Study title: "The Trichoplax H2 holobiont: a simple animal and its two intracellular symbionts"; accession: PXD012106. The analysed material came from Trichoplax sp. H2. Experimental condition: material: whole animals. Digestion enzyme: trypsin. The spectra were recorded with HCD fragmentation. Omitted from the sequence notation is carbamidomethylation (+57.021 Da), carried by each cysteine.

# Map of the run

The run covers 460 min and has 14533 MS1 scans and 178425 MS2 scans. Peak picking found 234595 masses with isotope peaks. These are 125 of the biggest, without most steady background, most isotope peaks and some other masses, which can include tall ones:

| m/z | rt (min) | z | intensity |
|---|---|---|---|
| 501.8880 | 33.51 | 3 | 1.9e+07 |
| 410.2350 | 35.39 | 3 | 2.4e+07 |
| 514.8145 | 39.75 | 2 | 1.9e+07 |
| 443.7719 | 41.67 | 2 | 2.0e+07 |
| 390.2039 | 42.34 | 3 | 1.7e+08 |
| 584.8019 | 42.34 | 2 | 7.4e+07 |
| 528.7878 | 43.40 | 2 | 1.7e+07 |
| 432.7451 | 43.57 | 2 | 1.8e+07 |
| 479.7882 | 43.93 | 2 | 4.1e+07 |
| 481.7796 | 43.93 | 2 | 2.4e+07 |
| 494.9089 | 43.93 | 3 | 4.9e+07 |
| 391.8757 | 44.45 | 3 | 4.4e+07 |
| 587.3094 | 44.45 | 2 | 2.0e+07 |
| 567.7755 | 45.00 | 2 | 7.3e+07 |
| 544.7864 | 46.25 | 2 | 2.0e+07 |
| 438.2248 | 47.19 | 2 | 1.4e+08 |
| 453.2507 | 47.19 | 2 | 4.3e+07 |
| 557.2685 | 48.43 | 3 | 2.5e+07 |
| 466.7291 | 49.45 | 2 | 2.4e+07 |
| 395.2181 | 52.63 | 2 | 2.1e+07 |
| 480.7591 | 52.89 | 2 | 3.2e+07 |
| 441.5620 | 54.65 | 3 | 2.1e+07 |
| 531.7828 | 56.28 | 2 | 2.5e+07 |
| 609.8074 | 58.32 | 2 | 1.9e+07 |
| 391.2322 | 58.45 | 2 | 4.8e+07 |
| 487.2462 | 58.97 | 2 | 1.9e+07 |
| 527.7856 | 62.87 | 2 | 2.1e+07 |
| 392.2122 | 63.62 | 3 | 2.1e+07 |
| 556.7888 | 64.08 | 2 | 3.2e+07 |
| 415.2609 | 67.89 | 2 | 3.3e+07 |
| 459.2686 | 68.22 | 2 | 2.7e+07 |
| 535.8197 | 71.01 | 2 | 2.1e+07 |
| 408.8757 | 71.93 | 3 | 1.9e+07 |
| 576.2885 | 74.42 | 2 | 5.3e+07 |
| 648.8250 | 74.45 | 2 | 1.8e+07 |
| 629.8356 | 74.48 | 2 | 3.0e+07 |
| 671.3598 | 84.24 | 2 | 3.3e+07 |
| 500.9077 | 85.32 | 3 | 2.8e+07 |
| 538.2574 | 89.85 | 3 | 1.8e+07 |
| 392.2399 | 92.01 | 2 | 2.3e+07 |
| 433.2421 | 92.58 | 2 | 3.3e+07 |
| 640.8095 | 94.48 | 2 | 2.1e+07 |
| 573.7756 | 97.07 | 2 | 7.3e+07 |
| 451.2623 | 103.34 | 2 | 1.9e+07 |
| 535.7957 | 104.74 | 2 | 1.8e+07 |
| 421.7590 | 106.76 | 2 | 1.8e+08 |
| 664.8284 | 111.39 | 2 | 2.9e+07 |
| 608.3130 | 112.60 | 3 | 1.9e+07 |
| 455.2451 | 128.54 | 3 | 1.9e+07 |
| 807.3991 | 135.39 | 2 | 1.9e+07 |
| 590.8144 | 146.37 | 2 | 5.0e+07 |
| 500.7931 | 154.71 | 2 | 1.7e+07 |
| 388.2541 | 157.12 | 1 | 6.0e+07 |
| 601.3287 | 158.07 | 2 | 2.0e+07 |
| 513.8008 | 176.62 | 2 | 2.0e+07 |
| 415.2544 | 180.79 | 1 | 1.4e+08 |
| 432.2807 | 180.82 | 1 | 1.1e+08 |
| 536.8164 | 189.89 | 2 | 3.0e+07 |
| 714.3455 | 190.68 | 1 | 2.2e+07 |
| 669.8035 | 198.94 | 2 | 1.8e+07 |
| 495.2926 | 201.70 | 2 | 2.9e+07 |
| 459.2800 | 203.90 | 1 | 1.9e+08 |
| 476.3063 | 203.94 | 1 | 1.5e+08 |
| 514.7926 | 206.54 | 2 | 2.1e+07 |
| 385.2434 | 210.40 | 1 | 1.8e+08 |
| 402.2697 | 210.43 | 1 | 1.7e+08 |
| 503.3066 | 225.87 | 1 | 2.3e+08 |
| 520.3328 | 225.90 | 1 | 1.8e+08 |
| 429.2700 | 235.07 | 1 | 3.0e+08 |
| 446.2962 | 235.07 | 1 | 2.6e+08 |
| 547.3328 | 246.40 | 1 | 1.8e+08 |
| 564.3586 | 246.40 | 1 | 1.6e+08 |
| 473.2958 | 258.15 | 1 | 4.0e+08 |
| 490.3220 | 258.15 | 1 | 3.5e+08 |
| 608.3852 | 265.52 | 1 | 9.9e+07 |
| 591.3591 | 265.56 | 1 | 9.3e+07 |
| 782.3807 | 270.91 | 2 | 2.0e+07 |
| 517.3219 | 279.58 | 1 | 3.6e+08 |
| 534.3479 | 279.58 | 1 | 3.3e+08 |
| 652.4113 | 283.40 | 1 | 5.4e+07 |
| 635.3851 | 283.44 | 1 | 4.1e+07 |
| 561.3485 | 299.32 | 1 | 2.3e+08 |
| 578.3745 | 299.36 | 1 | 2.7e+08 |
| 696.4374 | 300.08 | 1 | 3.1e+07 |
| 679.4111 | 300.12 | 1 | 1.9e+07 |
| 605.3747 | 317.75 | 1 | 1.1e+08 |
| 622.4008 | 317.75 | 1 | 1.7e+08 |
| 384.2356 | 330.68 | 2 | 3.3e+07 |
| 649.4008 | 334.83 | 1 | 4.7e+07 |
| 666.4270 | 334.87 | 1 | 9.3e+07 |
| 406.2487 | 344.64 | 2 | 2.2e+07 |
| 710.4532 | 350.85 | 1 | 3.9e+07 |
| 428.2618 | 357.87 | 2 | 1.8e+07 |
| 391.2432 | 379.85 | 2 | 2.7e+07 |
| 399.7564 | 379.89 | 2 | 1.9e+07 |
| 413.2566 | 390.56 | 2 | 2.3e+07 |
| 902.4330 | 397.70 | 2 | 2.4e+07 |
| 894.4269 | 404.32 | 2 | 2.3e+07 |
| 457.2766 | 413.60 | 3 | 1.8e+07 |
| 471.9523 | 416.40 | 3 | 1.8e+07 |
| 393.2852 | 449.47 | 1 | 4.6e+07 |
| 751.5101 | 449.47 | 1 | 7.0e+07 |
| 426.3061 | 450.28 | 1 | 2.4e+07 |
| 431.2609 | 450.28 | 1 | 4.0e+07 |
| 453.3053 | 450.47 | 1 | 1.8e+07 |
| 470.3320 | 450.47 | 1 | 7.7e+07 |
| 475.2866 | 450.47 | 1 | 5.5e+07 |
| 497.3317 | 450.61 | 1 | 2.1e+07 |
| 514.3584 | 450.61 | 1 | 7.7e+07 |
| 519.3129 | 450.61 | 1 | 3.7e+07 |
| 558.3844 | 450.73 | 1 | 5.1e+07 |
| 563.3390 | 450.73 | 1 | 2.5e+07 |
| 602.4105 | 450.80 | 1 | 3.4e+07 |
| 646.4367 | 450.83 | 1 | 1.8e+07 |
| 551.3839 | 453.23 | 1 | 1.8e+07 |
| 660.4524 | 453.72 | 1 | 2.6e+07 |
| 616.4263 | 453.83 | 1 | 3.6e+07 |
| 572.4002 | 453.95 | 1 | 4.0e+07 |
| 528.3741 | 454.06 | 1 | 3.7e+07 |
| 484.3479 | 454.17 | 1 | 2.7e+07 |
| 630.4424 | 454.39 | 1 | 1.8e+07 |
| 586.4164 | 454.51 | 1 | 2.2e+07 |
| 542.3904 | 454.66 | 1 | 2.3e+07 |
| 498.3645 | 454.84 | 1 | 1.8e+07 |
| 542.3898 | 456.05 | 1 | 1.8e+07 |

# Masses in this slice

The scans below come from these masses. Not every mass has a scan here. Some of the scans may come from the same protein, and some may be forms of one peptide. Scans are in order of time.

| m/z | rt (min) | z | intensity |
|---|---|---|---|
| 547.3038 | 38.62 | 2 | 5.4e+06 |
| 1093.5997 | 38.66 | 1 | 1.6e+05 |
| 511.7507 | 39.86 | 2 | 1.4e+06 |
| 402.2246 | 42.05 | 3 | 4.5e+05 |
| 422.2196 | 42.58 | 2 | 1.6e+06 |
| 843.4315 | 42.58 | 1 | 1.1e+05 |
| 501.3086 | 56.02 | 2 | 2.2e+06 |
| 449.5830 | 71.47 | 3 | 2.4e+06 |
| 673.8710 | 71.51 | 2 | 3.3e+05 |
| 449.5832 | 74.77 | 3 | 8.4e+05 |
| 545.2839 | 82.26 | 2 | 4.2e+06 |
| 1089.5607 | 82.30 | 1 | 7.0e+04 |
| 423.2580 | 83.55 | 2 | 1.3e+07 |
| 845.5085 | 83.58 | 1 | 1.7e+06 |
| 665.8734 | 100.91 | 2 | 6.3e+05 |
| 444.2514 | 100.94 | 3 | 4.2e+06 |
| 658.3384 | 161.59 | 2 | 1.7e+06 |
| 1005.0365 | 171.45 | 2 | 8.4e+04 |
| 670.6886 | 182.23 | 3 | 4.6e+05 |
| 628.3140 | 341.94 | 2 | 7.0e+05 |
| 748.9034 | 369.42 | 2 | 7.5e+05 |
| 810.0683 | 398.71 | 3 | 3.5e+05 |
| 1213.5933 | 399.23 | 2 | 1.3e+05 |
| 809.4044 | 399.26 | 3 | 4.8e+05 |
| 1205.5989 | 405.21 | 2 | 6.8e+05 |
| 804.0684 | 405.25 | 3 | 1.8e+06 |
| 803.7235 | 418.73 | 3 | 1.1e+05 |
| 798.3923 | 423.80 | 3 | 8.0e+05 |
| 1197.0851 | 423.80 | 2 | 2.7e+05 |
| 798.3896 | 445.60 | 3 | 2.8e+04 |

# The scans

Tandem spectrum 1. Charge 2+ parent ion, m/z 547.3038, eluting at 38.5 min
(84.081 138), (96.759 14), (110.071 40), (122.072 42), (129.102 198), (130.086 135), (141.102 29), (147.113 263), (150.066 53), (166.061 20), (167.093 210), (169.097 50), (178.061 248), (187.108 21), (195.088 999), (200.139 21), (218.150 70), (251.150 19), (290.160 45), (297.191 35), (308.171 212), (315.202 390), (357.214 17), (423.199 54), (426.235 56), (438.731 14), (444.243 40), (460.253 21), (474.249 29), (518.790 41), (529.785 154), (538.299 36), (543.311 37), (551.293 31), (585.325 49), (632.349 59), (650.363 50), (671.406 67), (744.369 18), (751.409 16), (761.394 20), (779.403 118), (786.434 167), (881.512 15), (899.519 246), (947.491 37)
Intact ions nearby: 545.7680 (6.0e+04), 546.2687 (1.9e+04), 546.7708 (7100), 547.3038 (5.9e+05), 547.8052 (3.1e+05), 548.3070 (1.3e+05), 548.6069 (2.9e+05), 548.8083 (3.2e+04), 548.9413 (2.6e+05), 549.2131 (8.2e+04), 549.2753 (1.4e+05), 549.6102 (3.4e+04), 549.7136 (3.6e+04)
Best match: GHLDKVEPAK - 99%
Labelled peaks:
147.113 → y1+
218.150 → y2+
315.202 → y3+
444.243 → y4+
543.311 → y5+
671.406 → y6+
786.434 → y7+
899.519 → y8+
518.790 → y9++
195.088 → b2+
308.171 → b3+
423.199 → b4+
551.293 → b5+
650.363 → b6+
779.403 → b7+
438.731 → b8++
947.491 → b9+
474.249 → b9++
129.102 → y1-H2O+
130.086 → y1-NH3+
200.139 → y2-H2O+
297.191 → y3-H2O+
426.235 → y4-H2O+
881.512 → y8-H2O+
290.160 → b3-H2O+
632.349 → b6-H2O+
761.394 → b7-H2O+
167.093 → a2+
751.409 → a7+
538.299 → parent-H2O++
141.102 → int(PA-CO)
169.097 → int(PA)
251.150 → int(HL)
357.214 → int(LDK)
84.081 → imm(K-NH3)
110.071 → imm(H)

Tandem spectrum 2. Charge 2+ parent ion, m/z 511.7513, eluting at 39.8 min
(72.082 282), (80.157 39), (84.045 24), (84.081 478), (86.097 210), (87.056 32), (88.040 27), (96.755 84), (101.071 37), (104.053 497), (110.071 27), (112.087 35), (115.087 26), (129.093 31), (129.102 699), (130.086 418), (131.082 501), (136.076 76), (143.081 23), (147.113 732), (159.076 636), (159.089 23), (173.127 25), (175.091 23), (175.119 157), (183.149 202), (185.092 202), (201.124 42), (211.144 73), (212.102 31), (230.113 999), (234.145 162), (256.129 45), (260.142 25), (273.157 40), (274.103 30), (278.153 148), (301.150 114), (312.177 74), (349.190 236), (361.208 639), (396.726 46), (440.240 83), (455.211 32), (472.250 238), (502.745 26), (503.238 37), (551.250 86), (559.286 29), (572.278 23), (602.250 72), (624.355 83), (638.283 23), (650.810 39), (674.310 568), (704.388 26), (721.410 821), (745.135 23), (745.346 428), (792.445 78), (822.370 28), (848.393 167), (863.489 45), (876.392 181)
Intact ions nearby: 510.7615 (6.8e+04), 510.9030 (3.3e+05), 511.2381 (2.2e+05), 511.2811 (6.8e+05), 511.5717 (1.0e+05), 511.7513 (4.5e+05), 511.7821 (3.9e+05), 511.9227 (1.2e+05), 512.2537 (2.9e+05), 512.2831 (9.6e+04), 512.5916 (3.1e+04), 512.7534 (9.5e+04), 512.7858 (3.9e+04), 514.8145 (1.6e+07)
Best match: RLSDSDAMK - 85%
Labelled peaks:
147.113 → y1+
278.153 → y2+
349.190 → y3+
551.250 → y5+
472.250 → b4+
559.286 → b5+
674.310 → b6+
745.346 → b7+
876.392 → b8+
129.102 → y1-H2O+
130.086 → y1-NH3+
260.142 → y2-H2O+
848.393 → a8+
502.745 → parent-H2O++
503.238 → parent-NH3++
274.103 → int(SDA)
84.081 → imm(K-NH3)
86.097 → imm(L/I)
88.040 → imm(D)
104.053 → imm(M)
112.087 → imm(R-NH3)

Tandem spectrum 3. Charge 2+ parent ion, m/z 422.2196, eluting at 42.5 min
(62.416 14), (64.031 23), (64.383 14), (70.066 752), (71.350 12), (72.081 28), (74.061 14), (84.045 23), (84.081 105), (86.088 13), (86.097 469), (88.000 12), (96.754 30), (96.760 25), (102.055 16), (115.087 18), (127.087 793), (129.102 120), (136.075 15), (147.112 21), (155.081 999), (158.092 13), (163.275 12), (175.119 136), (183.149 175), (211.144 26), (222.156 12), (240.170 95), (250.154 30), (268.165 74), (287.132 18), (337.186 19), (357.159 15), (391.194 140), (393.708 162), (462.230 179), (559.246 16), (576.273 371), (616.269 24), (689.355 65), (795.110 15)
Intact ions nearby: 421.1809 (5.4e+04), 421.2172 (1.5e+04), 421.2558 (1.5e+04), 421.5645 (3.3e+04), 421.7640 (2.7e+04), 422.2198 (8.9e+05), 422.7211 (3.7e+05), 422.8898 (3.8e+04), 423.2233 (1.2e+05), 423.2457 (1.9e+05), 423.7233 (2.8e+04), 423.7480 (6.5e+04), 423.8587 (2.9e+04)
Best match: GPINASER - 99%
Labelled peaks:
175.119 → y1+
391.194 → y3+
462.230 → y4+
576.273 → y5+
689.355 → y6+
393.708 → y7++
155.081 → b2+
268.165 → b3+
158.092 → y1-NH3+
287.132 → y2-NH3+
559.246 → y5-NH3+
250.154 → b3-H2O+
127.087 → a2+
240.170 → a3+
183.149 → int(PI-CO)
211.144 → int(PI)
70.066 → imm(P)
84.045 → imm(E-H2O)
86.097 → imm(L/I)
102.055 → imm(E)

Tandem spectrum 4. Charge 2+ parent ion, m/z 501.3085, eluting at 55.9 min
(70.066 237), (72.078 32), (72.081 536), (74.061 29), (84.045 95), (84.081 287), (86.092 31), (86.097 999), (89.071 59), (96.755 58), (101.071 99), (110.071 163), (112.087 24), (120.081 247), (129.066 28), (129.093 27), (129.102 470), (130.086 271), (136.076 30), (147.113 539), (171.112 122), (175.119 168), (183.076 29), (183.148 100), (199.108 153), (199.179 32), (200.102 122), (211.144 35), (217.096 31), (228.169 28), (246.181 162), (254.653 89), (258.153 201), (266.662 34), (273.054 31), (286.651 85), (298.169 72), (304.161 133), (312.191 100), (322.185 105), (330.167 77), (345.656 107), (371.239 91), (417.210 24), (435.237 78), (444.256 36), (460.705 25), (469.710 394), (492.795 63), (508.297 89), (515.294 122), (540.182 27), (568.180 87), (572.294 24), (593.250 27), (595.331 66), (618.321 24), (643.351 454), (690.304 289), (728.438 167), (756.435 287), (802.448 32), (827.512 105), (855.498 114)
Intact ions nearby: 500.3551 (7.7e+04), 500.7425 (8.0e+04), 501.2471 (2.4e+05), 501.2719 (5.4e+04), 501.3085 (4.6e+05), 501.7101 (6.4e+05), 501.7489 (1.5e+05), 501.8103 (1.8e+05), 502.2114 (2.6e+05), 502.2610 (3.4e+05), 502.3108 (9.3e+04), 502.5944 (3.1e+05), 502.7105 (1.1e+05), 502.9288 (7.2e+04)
Best match: RSTVAQLVK - 70%
Labelled peaks:
147.113 → y1+
246.181 → y2+
444.256 → b4+
515.294 → b5+
258.153 → b5++
643.351 → b6+
756.435 → b7+
855.498 → b8+
129.102 → y1-H2O+
130.086 → y1-NH3+
228.169 → y2-H2O+
728.438 → a7+
827.512 → a8+
492.795 → parent-NH3++
171.112 → int(VA)
200.102 → int(AQ)
72.081 → imm(V)
74.061 → imm(T)
84.045 → imm(Q-NH3)
84.081 → imm(K-NH3)
86.097 → imm(L/I)
101.071 → imm(Q)
112.087 → imm(R-NH3)

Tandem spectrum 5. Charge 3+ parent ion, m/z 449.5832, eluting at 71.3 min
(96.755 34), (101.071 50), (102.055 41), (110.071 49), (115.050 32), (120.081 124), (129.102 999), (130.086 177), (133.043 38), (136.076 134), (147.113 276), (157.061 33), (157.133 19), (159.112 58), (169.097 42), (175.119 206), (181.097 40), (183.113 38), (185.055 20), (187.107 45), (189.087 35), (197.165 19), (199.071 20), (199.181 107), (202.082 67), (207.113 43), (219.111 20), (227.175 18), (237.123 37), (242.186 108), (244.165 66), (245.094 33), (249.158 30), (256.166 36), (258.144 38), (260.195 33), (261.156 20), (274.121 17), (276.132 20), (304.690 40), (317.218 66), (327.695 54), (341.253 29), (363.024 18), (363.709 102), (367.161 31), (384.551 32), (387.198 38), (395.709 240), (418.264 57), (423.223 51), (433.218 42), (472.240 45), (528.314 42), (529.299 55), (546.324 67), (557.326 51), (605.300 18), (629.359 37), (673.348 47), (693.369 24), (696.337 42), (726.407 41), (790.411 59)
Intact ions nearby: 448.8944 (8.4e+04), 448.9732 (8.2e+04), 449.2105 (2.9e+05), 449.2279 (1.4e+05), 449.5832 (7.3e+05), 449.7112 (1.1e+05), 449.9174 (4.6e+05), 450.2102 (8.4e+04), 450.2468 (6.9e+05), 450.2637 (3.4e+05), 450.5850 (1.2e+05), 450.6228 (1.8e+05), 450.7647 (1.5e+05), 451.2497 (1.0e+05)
Best match: IKVSEPM(ox)QTGIK - 99%
Labelled peaks:
147.113 → y1+
260.195 → y2+
317.218 → y3+
159.112 → y3++
418.264 → y4+
546.324 → y5+
790.411 → y7+
395.709 → y7++
242.186 → b2+
341.253 → b3+
557.326 → b5+
327.695 → b6++
129.102 → y1-H2O+
130.086 → y1-NH3+
528.314 → y5-H2O+
529.299 → y5-NH3+
629.359 → y6-CH4SO+
363.709 → y7-CH4SO++
387.198 → y7-NH3++
101.071 → imm(Q)
102.055 → imm(E)

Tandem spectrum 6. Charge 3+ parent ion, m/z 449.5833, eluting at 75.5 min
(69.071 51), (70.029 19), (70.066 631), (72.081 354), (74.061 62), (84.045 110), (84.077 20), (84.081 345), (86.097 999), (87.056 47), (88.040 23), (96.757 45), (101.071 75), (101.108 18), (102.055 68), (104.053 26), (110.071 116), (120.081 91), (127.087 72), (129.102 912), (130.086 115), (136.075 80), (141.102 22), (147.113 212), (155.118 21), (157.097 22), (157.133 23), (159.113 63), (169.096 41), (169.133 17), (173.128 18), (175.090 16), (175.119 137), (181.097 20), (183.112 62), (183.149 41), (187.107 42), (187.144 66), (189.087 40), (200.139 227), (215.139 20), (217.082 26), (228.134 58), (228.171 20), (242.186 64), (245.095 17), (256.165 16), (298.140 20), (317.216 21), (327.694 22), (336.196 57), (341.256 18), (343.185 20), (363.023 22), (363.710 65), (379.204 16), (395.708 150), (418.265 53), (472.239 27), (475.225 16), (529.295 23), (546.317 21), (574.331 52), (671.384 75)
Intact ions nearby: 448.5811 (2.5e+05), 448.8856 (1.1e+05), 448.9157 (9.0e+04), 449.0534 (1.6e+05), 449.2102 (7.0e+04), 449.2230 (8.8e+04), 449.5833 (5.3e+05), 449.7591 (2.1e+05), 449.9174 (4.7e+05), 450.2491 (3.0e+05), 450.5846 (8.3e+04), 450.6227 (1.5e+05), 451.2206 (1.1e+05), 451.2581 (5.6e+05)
The same precursor as scan 5, but 4 min later. Recurring here: scan 5's b3+, b6++, y1+, y3+, y3++, y4+, y5+ and y7++.
Best match: IKVSEPM(ox)QTGIK - 99%
Labelled peaks:
147.113 → y1+
74.061 → y1++
317.216 → y3+
159.113 → y3++
418.265 → y4+
546.317 → y5+
395.708 → y7++
242.186 → b2+
341.256 → b3+
327.694 → b6++
129.102 → y1-H2O+
130.086 → y1-NH3+
529.295 → y5-NH3+
363.710 → y7-CH4SO++
169.096 → int(VS-H2O)
187.107 → int(VS)
189.087 → int(SE-CO)
217.082 → int(SE)
228.171 → int(KV)
245.095 → int(PM(ox))
70.066 → imm(P)
72.081 → imm(V)
84.045 → imm(E-H2O)
84.081 → imm(K-NH3)
86.097 → imm(L/I)
101.071 → imm(Q)
101.108 → imm(K)
102.055 → imm(E)
104.053 → imm(M)

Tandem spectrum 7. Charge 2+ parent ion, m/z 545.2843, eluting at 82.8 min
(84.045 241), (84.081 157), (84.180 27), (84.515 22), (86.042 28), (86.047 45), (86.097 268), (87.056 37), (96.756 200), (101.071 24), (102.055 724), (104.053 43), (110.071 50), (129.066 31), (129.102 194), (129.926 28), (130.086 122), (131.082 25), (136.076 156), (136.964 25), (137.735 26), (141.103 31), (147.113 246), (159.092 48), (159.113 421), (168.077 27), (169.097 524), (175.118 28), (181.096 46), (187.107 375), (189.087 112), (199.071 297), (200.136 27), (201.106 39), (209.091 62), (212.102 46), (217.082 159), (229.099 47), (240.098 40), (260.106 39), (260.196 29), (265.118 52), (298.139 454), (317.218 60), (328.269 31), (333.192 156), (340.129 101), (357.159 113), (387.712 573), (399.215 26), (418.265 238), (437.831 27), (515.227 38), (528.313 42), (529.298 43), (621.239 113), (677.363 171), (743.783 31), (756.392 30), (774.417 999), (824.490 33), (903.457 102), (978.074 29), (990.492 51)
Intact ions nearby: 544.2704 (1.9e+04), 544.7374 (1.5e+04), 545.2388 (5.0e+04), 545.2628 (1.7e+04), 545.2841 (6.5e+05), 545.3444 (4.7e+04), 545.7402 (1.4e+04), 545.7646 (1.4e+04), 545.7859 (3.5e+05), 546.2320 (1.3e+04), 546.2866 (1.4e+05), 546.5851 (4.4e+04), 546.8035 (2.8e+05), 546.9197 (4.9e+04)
Against scan 5, this peptide measures about 257.17 Da lighter. The peaks in common include that scan's y1+, y2+, y3+ and y4+.
Best match: VSEPMQTGIK - 99%
Labelled peaks:
147.113 → y1+
260.196 → y2+
317.218 → y3+
418.265 → y4+
677.363 → y6+
774.417 → y7+
387.712 → y7++
903.457 → y8+
990.492 → y9+
187.107 → b2+
129.102 → y1-H2O+
130.086 → y1-NH3+
528.313 → y5-H2O+
529.298 → y5-NH3+
169.097 → b2-H2O+
298.139 → b3-H2O+
159.113 → a2+
189.087 → int(SE-CO)
199.071 → int(SE-H2O)
201.106 → int(PM-CO)
217.082 → int(SE)
229.099 → int(PM)
260.106 → int(MQ)
357.159 → int(PMQ)
515.227 → int(PMQTG)
84.045 → imm(E-H2O)
84.081 → imm(K-NH3)
86.097 → imm(L/I)
101.071 → imm(Q)
102.055 → imm(E)
104.053 → imm(M)

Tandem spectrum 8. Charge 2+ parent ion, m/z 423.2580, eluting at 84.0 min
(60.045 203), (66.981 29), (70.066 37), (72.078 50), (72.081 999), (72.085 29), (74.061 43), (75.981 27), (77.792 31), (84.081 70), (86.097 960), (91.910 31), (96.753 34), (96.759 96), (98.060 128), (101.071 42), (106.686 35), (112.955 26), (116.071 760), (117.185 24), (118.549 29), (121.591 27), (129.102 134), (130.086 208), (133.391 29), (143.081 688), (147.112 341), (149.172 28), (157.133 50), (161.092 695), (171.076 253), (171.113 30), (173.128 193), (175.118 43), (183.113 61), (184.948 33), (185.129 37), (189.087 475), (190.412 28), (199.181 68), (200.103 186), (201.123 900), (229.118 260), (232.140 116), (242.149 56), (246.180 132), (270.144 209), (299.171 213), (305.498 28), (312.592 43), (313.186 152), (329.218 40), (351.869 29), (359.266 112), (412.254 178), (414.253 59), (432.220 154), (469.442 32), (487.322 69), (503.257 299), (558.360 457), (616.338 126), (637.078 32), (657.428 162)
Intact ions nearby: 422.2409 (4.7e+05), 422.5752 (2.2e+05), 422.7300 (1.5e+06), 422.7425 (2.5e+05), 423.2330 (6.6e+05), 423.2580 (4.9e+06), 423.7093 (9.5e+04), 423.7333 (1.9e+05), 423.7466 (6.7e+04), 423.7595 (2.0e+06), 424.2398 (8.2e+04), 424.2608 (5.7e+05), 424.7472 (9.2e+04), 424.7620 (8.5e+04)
Best match: STVAQLVK - 99%
Labelled peaks:
147.112 → y1+
246.180 → y2+
359.266 → y3+
487.322 → y4+
558.360 → y5+
657.428 → y6+
329.218 → y6++
189.087 → b2+
129.102 → y1-H2O+
130.086 → y1-NH3+
171.076 → b2-H2O+
270.144 → b3-H2O+
60.045 → a1+
161.092 → a2+
414.253 → parent-H2O++
171.113 → int(VA)
173.128 → int(TV-CO)
183.113 → int(TV-H2O)
200.103 → int(AQ)
201.123 → int(TV)
242.149 → int(QL)
299.171 → int(VAQ)
313.186 → int(AQL)
412.254 → int(VAQL)
72.081 → imm(V)
74.061 → imm(T)
84.081 → imm(K-NH3)
86.097 → imm(L/I)
101.071 → imm(Q)

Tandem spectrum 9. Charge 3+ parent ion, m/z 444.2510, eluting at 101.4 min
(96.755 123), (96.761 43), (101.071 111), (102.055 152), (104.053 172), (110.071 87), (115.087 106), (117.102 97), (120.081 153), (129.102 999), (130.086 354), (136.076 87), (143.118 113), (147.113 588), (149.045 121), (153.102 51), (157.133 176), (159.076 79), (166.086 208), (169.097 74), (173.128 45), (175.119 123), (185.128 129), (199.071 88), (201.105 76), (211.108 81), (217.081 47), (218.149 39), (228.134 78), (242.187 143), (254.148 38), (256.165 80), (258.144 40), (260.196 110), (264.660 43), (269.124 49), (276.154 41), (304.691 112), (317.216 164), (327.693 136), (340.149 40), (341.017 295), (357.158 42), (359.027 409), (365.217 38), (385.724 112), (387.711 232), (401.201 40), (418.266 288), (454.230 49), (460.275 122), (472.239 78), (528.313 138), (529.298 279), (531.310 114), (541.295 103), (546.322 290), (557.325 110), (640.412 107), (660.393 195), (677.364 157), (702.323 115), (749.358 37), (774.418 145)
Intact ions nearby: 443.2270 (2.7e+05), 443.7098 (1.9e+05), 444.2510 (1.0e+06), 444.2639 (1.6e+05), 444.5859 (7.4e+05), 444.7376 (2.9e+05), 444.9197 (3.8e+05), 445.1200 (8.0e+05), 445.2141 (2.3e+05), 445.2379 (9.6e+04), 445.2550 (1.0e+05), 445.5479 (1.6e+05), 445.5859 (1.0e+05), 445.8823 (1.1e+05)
Relative to scan 5, the neutral mass is about 16.00 Da lighter. Shared peaks include scan 5's b2+, b5+, b6++, y1+, y2+, y3+, y4+ and y5+. Shifted by that mass, divided by the ion's charge: that scan's y7+ to 774.418, y7++ to 387.711.
Best match: IKVSEPMQTGIK - 99%
Labelled peaks:
147.113 → y1+
260.196 → y2+
317.216 → y3+
418.266 → y4+
546.322 → y5+
677.364 → y6+
774.418 → y7+
387.711 → y7++
242.187 → b2+
557.325 → b5+
327.693 → b6++
129.102 → y1-H2O+
130.086 → y1-NH3+
528.313 → y5-H2O+
529.298 → y5-NH3+
264.660 → y5-H2O++
357.158 → int(PMQ)
101.071 → imm(Q)
102.055 → imm(E)
104.053 → imm(M)

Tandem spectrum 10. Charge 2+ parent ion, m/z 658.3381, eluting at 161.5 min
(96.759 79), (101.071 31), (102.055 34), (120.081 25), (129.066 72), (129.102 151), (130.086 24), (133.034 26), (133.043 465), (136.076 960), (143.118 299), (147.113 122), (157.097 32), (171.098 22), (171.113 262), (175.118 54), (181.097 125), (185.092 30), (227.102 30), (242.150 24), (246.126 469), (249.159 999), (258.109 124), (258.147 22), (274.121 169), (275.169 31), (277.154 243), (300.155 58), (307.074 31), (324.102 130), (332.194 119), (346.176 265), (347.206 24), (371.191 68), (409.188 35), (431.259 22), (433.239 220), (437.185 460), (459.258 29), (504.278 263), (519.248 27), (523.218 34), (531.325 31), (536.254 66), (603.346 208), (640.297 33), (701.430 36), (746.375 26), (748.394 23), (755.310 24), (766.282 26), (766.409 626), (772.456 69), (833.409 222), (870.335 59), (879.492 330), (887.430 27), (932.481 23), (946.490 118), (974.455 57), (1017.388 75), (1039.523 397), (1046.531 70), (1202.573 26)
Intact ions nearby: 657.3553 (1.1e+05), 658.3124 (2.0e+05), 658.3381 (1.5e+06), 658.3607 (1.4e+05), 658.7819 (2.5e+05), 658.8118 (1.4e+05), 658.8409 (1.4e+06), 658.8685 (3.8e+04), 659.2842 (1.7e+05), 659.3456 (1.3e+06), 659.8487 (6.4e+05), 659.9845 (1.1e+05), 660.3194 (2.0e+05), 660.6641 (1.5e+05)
Best match: LYCIYVATGQK - 99%
Labelled peaks:
147.113 → y1+
275.169 → y2+
332.194 → y3+
433.239 → y4+
504.278 → y5+
603.346 → y6+
766.409 → y7+
879.492 → y8+
1039.523 → y9+
1202.573 → y10+
277.154 → b2+
437.185 → b3+
129.102 → y1-H2O+
130.086 → y1-NH3+
258.147 → y2-NH3+
748.394 → y7-H2O+
249.159 → a2+
409.188 → a3+
246.126 → int(CI-CO)
274.121 → int(CI)
324.102 → int(YC)
536.254 → int(CIYV)
101.071 → imm(Q)
133.043 → imm(C(cam))
136.076 → imm(Y)
Another precursor seems to contribute: GLEFDMTSCEK [z=2] - b2+ 171.113, b3+ 300.155, y4+ 523.218, y6+ 755.310, y7+ 870.335

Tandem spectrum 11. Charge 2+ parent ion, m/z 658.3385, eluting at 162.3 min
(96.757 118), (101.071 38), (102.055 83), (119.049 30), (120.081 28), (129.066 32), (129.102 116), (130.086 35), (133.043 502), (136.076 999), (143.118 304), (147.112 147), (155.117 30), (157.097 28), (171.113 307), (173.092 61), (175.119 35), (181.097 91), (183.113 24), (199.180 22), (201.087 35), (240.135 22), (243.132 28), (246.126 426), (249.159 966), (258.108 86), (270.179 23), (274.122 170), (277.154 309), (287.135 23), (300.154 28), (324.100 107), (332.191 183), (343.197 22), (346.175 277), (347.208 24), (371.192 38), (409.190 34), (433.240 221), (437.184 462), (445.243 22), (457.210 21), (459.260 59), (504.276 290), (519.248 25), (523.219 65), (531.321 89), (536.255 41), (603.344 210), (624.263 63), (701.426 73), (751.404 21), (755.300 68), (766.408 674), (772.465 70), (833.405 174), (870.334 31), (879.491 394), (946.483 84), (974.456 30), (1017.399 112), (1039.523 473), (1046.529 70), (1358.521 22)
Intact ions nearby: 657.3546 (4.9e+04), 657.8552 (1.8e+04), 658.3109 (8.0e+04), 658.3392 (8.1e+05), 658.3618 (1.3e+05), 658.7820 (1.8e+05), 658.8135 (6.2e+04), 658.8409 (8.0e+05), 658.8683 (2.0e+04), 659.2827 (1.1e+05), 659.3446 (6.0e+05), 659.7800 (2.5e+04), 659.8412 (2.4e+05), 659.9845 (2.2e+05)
The same precursor as scan 10. Shared peaks include scan 10's y1+, y3+, y4+, y5+, y6+, y7+, y8+ and y9+.
Best match: LYCIYVATGQK - 99%
Labelled peaks:
147.112 → y1+
332.191 → y3+
433.240 → y4+
504.276 → y5+
603.344 → y6+
766.408 → y7+
879.491 → y8+
1039.523 → y9+
277.154 → b2+
437.184 → b3+
129.102 → y1-H2O+
130.086 → y1-NH3+
249.159 → a2+
409.190 → a3+
173.092 → int(AT)
246.126 → int(CI-CO)
274.122 → int(CI)
287.135 → int(TGQ)
324.100 → int(YC)
536.255 → int(CIYV)
101.071 → imm(Q)
133.043 → imm(C(cam))
136.076 → imm(Y)
Another precursor seems to contribute: GLEFDMTSCEK [z=2] - b2+ 171.113, b3+ 300.154, y4+ 523.219, y5+ 624.263, y6+ 755.300, y7+ 870.334, y8+ 1017.399

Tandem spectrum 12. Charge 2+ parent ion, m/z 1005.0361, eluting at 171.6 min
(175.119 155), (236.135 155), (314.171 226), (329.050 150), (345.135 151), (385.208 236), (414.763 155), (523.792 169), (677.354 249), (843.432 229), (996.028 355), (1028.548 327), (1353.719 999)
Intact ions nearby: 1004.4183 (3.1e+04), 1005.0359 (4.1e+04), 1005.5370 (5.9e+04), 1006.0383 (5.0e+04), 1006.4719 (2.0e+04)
Best match: VVDALGTPIDGKGPINASER - 90%
Labelled peaks:
175.119 → y1+
843.432 → y8+
1028.548 → y10+
1353.719 → y13+
677.354 → y13++
314.171 → b3+
385.208 → b4+
996.028 → parent-H2O++

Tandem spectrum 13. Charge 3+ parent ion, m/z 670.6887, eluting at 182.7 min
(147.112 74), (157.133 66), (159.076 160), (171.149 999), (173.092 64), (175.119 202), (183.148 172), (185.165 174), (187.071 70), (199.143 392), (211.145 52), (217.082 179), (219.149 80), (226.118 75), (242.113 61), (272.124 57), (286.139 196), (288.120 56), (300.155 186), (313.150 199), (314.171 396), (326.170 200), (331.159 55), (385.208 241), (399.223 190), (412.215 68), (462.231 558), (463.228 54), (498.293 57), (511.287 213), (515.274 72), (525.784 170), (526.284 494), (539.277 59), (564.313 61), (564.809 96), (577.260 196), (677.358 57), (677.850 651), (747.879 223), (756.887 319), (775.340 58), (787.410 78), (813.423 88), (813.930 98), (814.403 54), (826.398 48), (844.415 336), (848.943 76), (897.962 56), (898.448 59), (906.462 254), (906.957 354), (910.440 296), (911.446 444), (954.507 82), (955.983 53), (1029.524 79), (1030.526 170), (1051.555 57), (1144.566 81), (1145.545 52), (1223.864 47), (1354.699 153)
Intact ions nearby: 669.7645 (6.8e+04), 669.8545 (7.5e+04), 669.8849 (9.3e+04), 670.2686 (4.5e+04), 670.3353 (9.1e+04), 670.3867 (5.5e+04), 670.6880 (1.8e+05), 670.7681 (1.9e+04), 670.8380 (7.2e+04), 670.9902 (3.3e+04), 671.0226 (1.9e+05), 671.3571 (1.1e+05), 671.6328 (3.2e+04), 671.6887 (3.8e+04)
Against scan 12, the neutral mass is about 0.99 Da heavier. Shared peaks include that scan's b3+, b4+ and y1+. Moved by the same mass, divided by the ion's charge: scan 12's y8+ to 844.415, y10+ to 1029.524, y13+ to 1354.699, y13++ to 677.850.
Best match: VVDALGTPIDGKGPIN(deam)ASER - 99%
Labelled peaks:
175.119 → y1+
462.231 → y4+
577.260 → y5+
844.415 → y8+
1029.524 → y10+
515.274 → y10++
1144.566 → y11+
1354.699 → y13+
677.850 → y13++
756.887 → y15++
813.423 → y16++
848.943 → y17++
906.462 → y18++
955.983 → y19++
199.143 → b2+
314.171 → b3+
385.208 → b4+
498.293 → b5+
826.398 → y8-H2O+
954.507 → y9-H2O+
747.879 → y15-H2O++
897.962 → y18-NH3++
171.149 → a2+
159.076 → int(GT)
183.148 → int(PI-CO)
187.071 → int(DA)
211.145 → int(PI)
217.082 → int(SE)
286.139 → int(VDA)
288.120 → int(ASE)
300.155 → int(DAL)
326.170 → int(PID)
399.223 → int(VDAL)
511.287 → int(PIDGK)
813.930 → y16++ isotope
906.957 → y18++ isotope

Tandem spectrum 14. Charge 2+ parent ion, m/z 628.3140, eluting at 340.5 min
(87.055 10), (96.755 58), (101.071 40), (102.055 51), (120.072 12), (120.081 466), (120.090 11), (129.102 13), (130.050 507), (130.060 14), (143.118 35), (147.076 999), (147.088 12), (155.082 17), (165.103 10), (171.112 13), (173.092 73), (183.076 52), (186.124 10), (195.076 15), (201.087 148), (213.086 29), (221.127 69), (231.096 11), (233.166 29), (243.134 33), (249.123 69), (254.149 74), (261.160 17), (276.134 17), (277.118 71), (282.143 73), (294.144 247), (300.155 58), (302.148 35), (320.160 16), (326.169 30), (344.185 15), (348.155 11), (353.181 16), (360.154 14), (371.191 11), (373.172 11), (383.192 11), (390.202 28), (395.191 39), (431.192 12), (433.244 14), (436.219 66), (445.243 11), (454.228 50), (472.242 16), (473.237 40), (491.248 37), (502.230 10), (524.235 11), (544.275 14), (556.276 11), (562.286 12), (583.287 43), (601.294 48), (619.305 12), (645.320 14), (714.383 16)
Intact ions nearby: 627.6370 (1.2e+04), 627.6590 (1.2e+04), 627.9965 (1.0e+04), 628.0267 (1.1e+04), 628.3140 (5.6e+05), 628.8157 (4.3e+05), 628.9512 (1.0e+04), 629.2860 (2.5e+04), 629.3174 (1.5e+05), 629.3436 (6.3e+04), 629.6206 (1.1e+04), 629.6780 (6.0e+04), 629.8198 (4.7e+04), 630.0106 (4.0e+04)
Best match: EAVATFLETFQ - 99%
Labelled peaks:
147.076 → y1+
294.144 → y2+
395.191 → y3+
524.235 → y4+
201.087 → b2+
300.155 → b3+
371.191 → b4+
472.242 → b5+
619.305 → b6+
130.050 → y1-NH3+
276.134 → y2-H2O+
277.118 → y2-NH3+
183.076 → b2-H2O+
282.143 → b3-H2O+
353.181 → b4-H2O+
454.228 → b5-H2O+
601.294 → b6-H2O+
714.383 → b7-H2O+
102.055 → a1+
173.092 → a2+
143.118 → int(AV-CO)
171.112 → int(AV)
213.086 → int(ET-H2O)
221.127 → int(TF-CO)
231.096 → int(ET)
233.166 → int(FL-CO)
243.134 → int(LE)
249.123 → int(TF)
261.160 → int(FL)
302.148 → int(ATF-H2O)
320.160 → int(ATF)
390.202 → int(FLE)
433.244 → int(ATFL)
491.248 → int(TFLE)
101.071 → imm(Q)
120.081 → imm(F)

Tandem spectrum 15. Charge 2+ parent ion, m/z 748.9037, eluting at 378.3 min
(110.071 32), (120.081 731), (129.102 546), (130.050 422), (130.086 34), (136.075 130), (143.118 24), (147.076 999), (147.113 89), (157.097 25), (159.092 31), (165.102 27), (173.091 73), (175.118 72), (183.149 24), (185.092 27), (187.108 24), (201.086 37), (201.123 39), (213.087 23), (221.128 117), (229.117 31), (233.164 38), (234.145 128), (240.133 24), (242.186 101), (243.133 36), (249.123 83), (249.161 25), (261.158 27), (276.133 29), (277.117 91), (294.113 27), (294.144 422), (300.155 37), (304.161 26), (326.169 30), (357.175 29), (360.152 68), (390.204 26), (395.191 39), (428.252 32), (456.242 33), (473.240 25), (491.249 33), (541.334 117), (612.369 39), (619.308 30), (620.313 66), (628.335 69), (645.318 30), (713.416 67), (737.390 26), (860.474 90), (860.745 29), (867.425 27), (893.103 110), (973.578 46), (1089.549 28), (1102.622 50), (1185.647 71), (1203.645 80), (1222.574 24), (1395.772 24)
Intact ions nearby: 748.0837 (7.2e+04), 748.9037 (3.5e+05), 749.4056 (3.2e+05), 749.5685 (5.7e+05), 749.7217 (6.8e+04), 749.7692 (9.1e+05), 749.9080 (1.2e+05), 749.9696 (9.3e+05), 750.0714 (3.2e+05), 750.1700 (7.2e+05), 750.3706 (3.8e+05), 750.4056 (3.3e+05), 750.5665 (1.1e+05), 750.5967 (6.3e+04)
Against scan 14, this peptide measures about 241.18 Da heavier. Recurring here: that scan's y1+, y2+ and y3+. Shifted by that mass: scan 14's b3+ to 541.334 (b5+ here), b4+ to 612.369 (b6+ here), b5+ to 713.416 (b7+ here), b6+ to 860.474 (b8+ here).
Best match: LKEAVATFLETFQ - 99%
Labelled peaks:
147.076 → y1+
294.144 → y2+
395.191 → y3+
242.186 → b2+
541.334 → b5+
612.369 → b6+
713.416 → b7+
860.474 → b8+
973.578 → b9+
1102.622 → b10+
1203.645 → b11+
130.050 → y1-NH3+
276.133 → y2-H2O+
277.117 → y2-NH3+
619.308 → y5-H2O+
867.425 → y7-H2O+
1185.647 → b11-H2O+
173.091 → int(AT)
201.086 → int(EA)
221.128 → int(TF-CO)
233.164 → int(FL-CO)
243.133 → int(LE)
249.123 → int(TF)
261.158 → int(FL)
300.155 → int(EAV)
390.204 → int(FLE)
428.252 → int(KEAV)
491.249 → int(TFLE)
120.081 → imm(F)

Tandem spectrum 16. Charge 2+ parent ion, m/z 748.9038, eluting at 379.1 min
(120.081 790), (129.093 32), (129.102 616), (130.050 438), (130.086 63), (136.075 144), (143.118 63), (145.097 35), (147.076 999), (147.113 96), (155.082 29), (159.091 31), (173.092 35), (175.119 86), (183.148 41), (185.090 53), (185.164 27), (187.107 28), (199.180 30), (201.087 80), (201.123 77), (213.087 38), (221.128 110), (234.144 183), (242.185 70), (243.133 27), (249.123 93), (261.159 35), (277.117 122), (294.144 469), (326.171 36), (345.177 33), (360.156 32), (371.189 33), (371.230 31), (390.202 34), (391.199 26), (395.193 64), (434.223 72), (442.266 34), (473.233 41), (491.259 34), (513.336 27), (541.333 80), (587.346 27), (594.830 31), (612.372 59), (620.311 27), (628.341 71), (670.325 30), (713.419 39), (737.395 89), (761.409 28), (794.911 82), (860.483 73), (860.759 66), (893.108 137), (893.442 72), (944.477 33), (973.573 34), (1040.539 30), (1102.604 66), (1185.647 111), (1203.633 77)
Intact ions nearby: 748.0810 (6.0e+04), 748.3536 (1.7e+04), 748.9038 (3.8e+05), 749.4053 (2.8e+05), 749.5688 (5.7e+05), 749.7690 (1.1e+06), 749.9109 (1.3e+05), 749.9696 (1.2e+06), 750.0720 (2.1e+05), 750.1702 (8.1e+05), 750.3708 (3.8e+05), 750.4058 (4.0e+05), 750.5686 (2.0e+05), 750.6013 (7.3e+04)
The same precursor as scan 15. Shared peaks include scan 15's b6+, b7+, b8+, b9+, b10+, y1+, y2+ and y3+.
Best match: LKEAVATFLETFQ - 99%
Labelled peaks:
147.076 → y1+
294.144 → y2+
395.193 → y3+
242.185 → b2+
371.230 → b3+
442.266 → b4+
541.333 → b5+
612.372 → b6+
713.419 → b7+
860.483 → b8+
973.573 → b9+
1102.604 → b10+
130.050 → y1-NH3+
277.117 → y2-NH3+
1185.647 → b11-H2O+
513.336 → a5+
145.097 → int(AT-CO)
155.082 → int(AT-H2O)
173.092 → int(AT)
201.087 → int(EA)
221.128 → int(TF-CO)
243.133 → int(LE)
249.123 → int(TF)
261.159 → int(FL)
371.189 → int(EAVA)
390.202 → int(FLE)
120.081 → imm(F)

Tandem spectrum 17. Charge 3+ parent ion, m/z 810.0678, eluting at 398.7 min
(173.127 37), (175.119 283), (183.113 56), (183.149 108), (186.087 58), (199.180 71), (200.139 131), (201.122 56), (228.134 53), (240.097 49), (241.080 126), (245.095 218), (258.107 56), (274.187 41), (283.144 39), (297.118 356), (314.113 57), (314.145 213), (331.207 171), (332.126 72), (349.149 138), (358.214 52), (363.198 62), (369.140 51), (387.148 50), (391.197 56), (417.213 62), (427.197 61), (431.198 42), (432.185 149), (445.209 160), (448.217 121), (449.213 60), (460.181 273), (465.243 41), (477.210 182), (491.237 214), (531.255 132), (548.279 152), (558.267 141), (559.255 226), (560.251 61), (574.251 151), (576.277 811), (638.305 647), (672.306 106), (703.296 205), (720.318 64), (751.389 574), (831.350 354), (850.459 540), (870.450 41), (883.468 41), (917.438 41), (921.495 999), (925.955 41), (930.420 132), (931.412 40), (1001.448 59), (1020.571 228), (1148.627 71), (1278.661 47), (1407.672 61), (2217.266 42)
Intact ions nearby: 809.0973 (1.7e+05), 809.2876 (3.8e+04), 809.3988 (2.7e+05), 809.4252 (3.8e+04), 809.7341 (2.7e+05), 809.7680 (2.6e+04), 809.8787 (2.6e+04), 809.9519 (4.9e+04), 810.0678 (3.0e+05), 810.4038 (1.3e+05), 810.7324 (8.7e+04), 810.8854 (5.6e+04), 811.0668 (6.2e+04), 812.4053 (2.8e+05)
Best match: QGQYVPM(ox)SIEEQVAVIFCGVR picked at isotope +2 - 98%
Labelled peaks:
175.119 → y1+
274.187 → y2+
331.207 → y3+
491.237 → y4+
638.305 → y5+
751.389 → y6+
850.459 → y7+
921.495 → y8+
1020.571 → y9+
1148.627 → y10+
925.955 → y16++
186.087 → b2+
314.145 → b3+
477.210 → b4+
576.277 → b5+
917.438 → y16-NH3++
297.118 → b3-NH3+
460.181 → b4-NH3+
558.267 → b5-H2O+
559.255 → b5-NH3+
449.213 → a4+
548.279 → a5+
173.127 → int(SI-CO)
183.113 → int(SI-H2O)
200.139 → int(QV-CO)
201.122 → int(SI)
228.134 → int(QV)
240.097 → int(EQ-H2O)
245.095 → int(PM(ox))
258.107 → int(EQ)
314.113 → int(PM(ox)S-H2O)
332.126 → int(PM(ox)S)
349.149 → int(GQY)
369.140 → int(EEQ-H2O)
387.148 → int(EEQ)
391.197 → int(QYV)
431.198 → int(VPM(ox)S)
445.209 → int(PM(ox)SI)
448.217 → int(GQYV)
574.251 → int(PM(ox)SIE)
703.296 → int(PM(ox)SIEE)

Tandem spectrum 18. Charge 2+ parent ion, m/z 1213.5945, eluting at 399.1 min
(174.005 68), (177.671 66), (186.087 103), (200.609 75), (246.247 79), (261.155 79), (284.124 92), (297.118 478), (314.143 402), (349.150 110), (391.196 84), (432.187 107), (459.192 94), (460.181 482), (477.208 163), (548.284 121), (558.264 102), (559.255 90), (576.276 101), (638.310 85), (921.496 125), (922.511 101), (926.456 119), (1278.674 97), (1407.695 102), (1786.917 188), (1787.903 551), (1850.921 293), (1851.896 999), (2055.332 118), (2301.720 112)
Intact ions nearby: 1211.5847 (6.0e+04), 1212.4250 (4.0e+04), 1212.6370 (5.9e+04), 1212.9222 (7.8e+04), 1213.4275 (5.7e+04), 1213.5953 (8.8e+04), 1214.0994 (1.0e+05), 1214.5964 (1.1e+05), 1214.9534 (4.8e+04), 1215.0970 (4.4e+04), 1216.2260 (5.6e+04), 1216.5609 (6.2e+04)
Best match: QGQYVPM(ox)SIEEQVAVIFCGVR - 90%
Labelled peaks:
638.310 → y5+
921.496 → y8+
1850.921 → y16+
186.087 → b2+
314.143 → b3+
477.208 → b4+
576.276 → b5+
1786.917 → y16-CH4SO+
297.118 → b3-NH3+
459.192 → b4-H2O+
460.181 → b4-NH3+
558.264 → b5-H2O+
559.255 → b5-NH3+
548.284 → a5+
349.150 → int(GQY)
391.196 → int(QYV)

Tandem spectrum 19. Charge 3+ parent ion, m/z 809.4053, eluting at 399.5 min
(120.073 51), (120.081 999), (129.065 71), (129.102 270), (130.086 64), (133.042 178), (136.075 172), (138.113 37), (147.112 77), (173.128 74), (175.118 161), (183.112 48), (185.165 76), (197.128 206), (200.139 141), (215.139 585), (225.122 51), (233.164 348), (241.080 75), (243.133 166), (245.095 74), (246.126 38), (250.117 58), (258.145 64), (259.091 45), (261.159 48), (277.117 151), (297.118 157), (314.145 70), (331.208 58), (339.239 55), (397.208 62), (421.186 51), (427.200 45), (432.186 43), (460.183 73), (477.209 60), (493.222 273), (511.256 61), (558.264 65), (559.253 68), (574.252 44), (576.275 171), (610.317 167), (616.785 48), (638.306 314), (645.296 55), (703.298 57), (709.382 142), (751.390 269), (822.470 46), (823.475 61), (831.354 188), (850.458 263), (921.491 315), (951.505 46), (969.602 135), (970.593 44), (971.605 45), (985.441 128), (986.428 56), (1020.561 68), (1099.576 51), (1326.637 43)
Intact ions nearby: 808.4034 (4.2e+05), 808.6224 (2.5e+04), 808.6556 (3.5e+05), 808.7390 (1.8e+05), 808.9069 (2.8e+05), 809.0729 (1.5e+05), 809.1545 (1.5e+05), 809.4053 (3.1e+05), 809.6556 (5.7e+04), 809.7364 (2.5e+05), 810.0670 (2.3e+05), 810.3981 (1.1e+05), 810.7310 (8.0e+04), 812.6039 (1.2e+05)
The same neutral mass as scan 18, at another charge and at about the same time. The peaks in common include scan 18's b3+, b4+, b5+, y5+ and y8+.
Best match: QGQYVPM(ox)SIEEQVAVIFCGVR - 90%
Labelled peaks:
175.118 → y1+
331.208 → y3+
638.306 → y5+
751.390 → y6+
850.458 → y7+
921.491 → y8+
1020.561 → y9+
314.145 → b3+
477.209 → b4+
576.275 → b5+
297.118 → b3-NH3+
460.183 → b4-NH3+
558.264 → b5-H2O+
559.253 → b5-NH3+
197.128 → int(VP)
215.139 → int(IE-CO)
225.122 → int(IE-H2O)
233.164 → int(IF-CO)
241.080 → int(EE-H2O)
243.133 → int(IE)
245.095 → int(PM(ox))
259.091 → int(EE)
261.159 → int(IF)
421.186 → int(IFC)
574.252 → int(PM(ox)SIE)
703.298 → int(PM(ox)SIEE)
120.081 → imm(F)
133.042 → imm(C(cam))
136.075 → imm(Y)

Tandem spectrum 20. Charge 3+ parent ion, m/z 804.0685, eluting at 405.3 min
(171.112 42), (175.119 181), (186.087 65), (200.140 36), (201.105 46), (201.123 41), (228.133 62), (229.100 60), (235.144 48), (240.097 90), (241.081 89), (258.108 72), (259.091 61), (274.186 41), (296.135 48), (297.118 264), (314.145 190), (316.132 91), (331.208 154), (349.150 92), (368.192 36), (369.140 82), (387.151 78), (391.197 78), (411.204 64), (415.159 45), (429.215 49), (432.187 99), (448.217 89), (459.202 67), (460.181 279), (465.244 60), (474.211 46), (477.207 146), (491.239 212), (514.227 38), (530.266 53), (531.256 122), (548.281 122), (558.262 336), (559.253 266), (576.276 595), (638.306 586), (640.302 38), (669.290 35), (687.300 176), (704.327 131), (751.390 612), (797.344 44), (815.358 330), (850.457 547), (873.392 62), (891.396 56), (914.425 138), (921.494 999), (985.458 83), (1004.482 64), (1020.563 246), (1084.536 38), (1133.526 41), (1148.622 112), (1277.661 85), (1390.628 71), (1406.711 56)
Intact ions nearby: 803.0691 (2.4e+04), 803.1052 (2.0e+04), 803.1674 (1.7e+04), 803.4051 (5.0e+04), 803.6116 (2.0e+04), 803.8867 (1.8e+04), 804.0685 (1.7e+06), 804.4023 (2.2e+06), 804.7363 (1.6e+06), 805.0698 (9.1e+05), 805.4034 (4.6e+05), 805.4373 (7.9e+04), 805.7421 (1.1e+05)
Relative to scan 18, the neutral mass is about 15.99 Da lighter. Recurring here: scan 18's b2+, b3+, b4+, b5+, y5+ and y8+.
Best match: QGQYVPMSIEEQVAVIFCGVR - 99%
Labelled peaks:
175.119 → y1+
274.186 → y2+
331.208 → y3+
491.239 → y4+
638.306 → y5+
751.390 → y6+
850.457 → y7+
921.494 → y8+
1020.563 → y9+
1148.622 → y10+
1277.661 → y11+
1406.711 → y12+
186.087 → b2+
314.145 → b3+
477.207 → b4+
576.276 → b5+
891.396 → b8+
1004.482 → b9+
1133.526 → b10+
1390.628 → b12+
474.211 → y4-NH3+
296.135 → b3-H2O+
297.118 → b3-NH3+
459.202 → b4-H2O+
460.181 → b4-NH3+
558.262 → b5-H2O+
559.253 → b5-NH3+
873.392 → b8-H2O+
548.281 → a5+
171.112 → int(VA)
200.140 → int(QV-CO)
201.105 → int(PM-CO)
201.123 → int(SI)
228.133 → int(QV)
229.100 → int(PM)
240.097 → int(EQ-H2O)
241.081 → int(EE-H2O)
258.108 → int(EQ)
259.091 → int(EE)
316.132 → int(PMS)
349.150 → int(GQY)
369.140 → int(EEQ-H2O)
387.151 → int(EEQ)
391.197 → int(QYV)
429.215 → int(PMSI)
448.217 → int(GQYV)
687.300 → int(PMSIEE)

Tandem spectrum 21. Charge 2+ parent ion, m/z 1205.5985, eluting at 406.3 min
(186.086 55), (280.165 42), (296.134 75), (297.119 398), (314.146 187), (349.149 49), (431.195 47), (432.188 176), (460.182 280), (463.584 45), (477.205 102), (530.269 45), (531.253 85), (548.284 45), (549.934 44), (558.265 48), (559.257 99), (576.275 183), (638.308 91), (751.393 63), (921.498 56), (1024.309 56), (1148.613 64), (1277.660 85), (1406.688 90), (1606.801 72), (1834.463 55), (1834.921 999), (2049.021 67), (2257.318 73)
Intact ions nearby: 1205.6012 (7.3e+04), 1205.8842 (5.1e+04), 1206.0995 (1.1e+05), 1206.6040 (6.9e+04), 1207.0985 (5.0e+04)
The same neutral mass as scan 20, at another charge. Shared peaks include that scan's b4+, b5+, y5+, y6+, y8+, y10+, y11+ and y12+.
Best match: QGQYVPMSIEEQVAVIFCGVR - 99%
Labelled peaks:
638.308 → y5+
751.393 → y6+
921.498 → y8+
1148.613 → y10+
1277.660 → y11+
1406.688 → y12+
1606.801 → y14+
1834.921 → y16+
186.086 → b2+
314.146 → b3+
477.205 → b4+
576.275 → b5+
296.134 → b3-H2O+
297.119 → b3-NH3+
460.182 → b4-NH3+
558.265 → b5-H2O+
559.257 → b5-NH3+
548.284 → a5+
349.149 → int(GQY)

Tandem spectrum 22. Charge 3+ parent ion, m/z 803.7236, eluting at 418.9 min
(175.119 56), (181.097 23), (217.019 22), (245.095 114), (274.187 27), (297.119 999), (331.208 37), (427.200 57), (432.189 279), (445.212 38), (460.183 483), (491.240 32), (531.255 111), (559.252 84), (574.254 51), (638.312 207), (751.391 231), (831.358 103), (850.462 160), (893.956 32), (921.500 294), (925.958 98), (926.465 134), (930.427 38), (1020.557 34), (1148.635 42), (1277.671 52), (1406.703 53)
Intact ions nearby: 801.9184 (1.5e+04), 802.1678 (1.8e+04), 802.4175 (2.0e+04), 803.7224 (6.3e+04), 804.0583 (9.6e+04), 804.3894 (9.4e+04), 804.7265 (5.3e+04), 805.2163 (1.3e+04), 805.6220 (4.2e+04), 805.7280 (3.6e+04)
Relative to scan 18, the neutral mass is about 17.03 Da lighter. Recurring here: that scan's y5+ and y8+. Moved by the same mass: scan 18's b3+ to 297.119, b4+ to 460.183, b5+ to 559.252.
Best match: (pyro)-QGQYVPM(ox)SIEEQVAVIFCGVR - 99%
Labelled peaks:
175.119 → y1+
274.187 → y2+
331.208 → y3+
491.240 → y4+
638.312 → y5+
751.391 → y6+
850.462 → y7+
921.500 → y8+
1020.557 → y9+
1148.635 → y10+
1277.671 → y11+
1406.703 → y12+
925.958 → y16++
297.119 → b3+
460.183 → b4+
559.252 → b5+
893.956 → y16-CH4SO++
432.189 → a4+
531.255 → a5+
245.095 → int(PM(ox))
445.212 → int(PM(ox)SI)
574.254 → int(PM(ox)SIE)
926.465 → y16++ isotope

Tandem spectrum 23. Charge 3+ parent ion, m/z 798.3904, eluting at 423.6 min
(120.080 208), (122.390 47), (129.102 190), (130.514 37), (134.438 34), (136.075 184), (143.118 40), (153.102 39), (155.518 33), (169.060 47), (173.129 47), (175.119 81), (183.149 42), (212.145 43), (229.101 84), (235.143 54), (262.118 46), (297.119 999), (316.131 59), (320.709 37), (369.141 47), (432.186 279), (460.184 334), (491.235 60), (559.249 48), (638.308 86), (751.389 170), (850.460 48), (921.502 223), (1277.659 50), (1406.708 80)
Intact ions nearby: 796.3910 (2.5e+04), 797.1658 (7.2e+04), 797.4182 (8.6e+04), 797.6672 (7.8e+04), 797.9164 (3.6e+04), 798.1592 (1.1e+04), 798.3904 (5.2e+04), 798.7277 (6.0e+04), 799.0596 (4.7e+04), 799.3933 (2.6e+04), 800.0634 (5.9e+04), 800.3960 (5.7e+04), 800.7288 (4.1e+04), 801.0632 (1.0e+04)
Compared with scan 22, the neutral mass is about 16.00 Da lighter. The peaks in common include that scan's y1+, y4+, y5+, y6+, y7+, y8+, y11+ and y12+.
Best match: (pyro)-QGQYVPMSIEEQVAVIFCGVR - 99%
Labelled peaks:
175.119 → y1+
491.235 → y4+
638.308 → y5+
751.389 → y6+
850.460 → y7+
921.502 → y8+
1277.659 → y11+
1406.708 → y12+
169.060 → b2+
297.119 → b3+
460.184 → b4+
559.249 → b5+
432.186 → a4+
229.101 → int(PM)
316.131 → int(PMS)
120.080 → imm(F)
136.075 → imm(Y)

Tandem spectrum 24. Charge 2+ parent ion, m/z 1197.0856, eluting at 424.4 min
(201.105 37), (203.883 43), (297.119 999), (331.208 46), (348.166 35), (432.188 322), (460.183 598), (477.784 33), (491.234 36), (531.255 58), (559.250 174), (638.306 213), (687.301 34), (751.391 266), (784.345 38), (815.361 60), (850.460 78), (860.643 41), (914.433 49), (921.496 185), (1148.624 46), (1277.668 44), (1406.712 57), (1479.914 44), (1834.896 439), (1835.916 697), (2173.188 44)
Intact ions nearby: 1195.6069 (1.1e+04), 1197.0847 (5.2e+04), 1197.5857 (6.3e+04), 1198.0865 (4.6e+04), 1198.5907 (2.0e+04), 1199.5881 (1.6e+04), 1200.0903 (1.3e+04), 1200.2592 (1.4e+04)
The same neutral mass as scan 23, at another charge. Shared peaks include that scan's b5+, y4+, y5+, y6+, y7+, y8+, y11+ and y12+.
Best match: (pyro)-QGQYVPMSIEEQVAVIFCGVR - 99%
Labelled peaks:
331.208 → y3+
491.234 → y4+
638.306 → y5+
751.391 → y6+
850.460 → y7+
921.496 → y8+
1148.624 → y10+
1277.668 → y11+
1406.712 → y12+
297.119 → b3+
460.183 → b4+
559.250 → b5+
432.188 → a4+
531.255 → a5+
687.301 → int(PMSIEE)

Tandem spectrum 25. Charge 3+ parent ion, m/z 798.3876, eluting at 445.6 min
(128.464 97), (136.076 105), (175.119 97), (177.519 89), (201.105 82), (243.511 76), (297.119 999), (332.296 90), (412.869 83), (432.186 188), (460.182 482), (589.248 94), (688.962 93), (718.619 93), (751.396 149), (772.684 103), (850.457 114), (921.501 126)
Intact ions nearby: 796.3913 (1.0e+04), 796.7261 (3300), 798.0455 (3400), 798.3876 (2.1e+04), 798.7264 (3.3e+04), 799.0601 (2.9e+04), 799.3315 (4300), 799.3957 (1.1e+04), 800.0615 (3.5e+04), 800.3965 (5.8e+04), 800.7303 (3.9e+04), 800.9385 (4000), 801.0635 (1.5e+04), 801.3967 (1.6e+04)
Same precursor as scan 23, but 22 min later. The peaks in common include that scan's b3+, b4+, y1+, y6+, y7+ and y8+.
Best match: (pyro)-QGQYVPMSIEEQVAVIFCGVR - 90%
Labelled peaks:
175.119 → y1+
751.396 → y6+
850.457 → y7+
921.501 → y8+
297.119 → b3+
460.182 → b4+
432.186 → a4+
136.076 → imm(Y)

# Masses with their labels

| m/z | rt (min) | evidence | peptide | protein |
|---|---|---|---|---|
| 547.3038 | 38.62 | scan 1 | GHLDKVEPAK | ATP synthase subunit alpha (B3RR48) |
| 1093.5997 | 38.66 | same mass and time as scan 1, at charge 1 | GHLDKVEPAK | ATP synthase subunit alpha (B3RR48) |
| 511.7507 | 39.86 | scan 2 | RLSDSDAMK | ATP synthase subunit alpha (B3RR48) |
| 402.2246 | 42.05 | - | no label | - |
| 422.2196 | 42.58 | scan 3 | GPINASER | ATP synthase subunit alpha (B3RR48) |
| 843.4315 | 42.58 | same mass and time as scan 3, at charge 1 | GPINASER | ATP synthase subunit alpha (B3RR48) |
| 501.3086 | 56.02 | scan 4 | RSTVAQLVK (uncertain) | ATP synthase subunit alpha (B3RR48), if the peptide is right |
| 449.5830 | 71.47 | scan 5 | IKVSEPM(ox)QTGIK | ATP synthase subunit alpha (B3RR48) |
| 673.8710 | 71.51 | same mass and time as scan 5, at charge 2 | IKVSEPM(ox)QTGIK | ATP synthase subunit alpha (B3RR48) |
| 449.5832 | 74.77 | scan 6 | IKVSEPM(ox)QTGIK | ATP synthase subunit alpha (B3RR48) |
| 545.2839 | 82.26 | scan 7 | VSEPMQTGIK | ATP synthase subunit alpha (B3RR48) |
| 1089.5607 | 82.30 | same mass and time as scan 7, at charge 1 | VSEPMQTGIK | ATP synthase subunit alpha (B3RR48) |
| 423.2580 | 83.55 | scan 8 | STVAQLVK | ATP synthase subunit alpha (B3RR48) |
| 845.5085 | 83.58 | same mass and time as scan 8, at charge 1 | STVAQLVK | ATP synthase subunit alpha (B3RR48) |
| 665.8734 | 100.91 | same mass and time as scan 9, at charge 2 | IKVSEPMQTGIK | ATP synthase subunit alpha (B3RR48) |
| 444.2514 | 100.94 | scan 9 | IKVSEPMQTGIK | ATP synthase subunit alpha (B3RR48) |
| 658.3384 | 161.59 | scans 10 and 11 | LYCIYVATGQK | ATP synthase subunit alpha (B3RR48) |
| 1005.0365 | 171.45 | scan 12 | VVDALGTPIDGKGPINASER | ATP synthase subunit alpha (B3RR48) |
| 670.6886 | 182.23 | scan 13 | VVDALGTPIDGKGPIN(deam)ASER | ATP synthase subunit alpha (B3RR48) |
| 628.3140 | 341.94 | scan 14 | EAVATFLETFQ | ATP synthase subunit alpha (B3RR48) |
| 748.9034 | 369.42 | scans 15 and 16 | LKEAVATFLETFQ | ATP synthase subunit alpha (B3RR48) |
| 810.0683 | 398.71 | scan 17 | QGQYVPM(ox)SIEEQVAVIFCGVR picked at isotope +2 | ATP synthase subunit alpha (B3RR48) |
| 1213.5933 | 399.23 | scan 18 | QGQYVPM(ox)SIEEQVAVIFCGVR | ATP synthase subunit alpha (B3RR48) |
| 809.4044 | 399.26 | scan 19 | QGQYVPM(ox)SIEEQVAVIFCGVR | ATP synthase subunit alpha (B3RR48) |
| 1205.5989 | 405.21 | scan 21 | QGQYVPMSIEEQVAVIFCGVR | ATP synthase subunit alpha (B3RR48) |
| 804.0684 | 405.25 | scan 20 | QGQYVPMSIEEQVAVIFCGVR | ATP synthase subunit alpha (B3RR48) |
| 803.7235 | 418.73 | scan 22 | (pyro)-QGQYVPM(ox)SIEEQVAVIFCGVR | ATP synthase subunit alpha (B3RR48) |
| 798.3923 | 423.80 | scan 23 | (pyro)-QGQYVPMSIEEQVAVIFCGVR | ATP synthase subunit alpha (B3RR48) |
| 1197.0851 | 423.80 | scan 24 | (pyro)-QGQYVPMSIEEQVAVIFCGVR | ATP synthase subunit alpha (B3RR48) |
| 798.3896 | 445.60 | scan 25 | (pyro)-QGQYVPMSIEEQVAVIFCGVR | ATP synthase subunit alpha (B3RR48) |

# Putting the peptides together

- Scans 1, 2, 3, 5, 6, 7, 8, 9, 10, 11, 12, 13, 14, 15, 16, 17, 18, 19, 20, 21, 22, 23, 24 and 25: 11 peptides of ATP synthase subunit alpha (TRIADDRAFT_63713, B3RR48, Trichoplax adhaerens). These scans cover residues 51-70, 84-95, 143-153, 155-171, 374-404 and 441-453 of its 453 residues. Scan 4 may belong here too.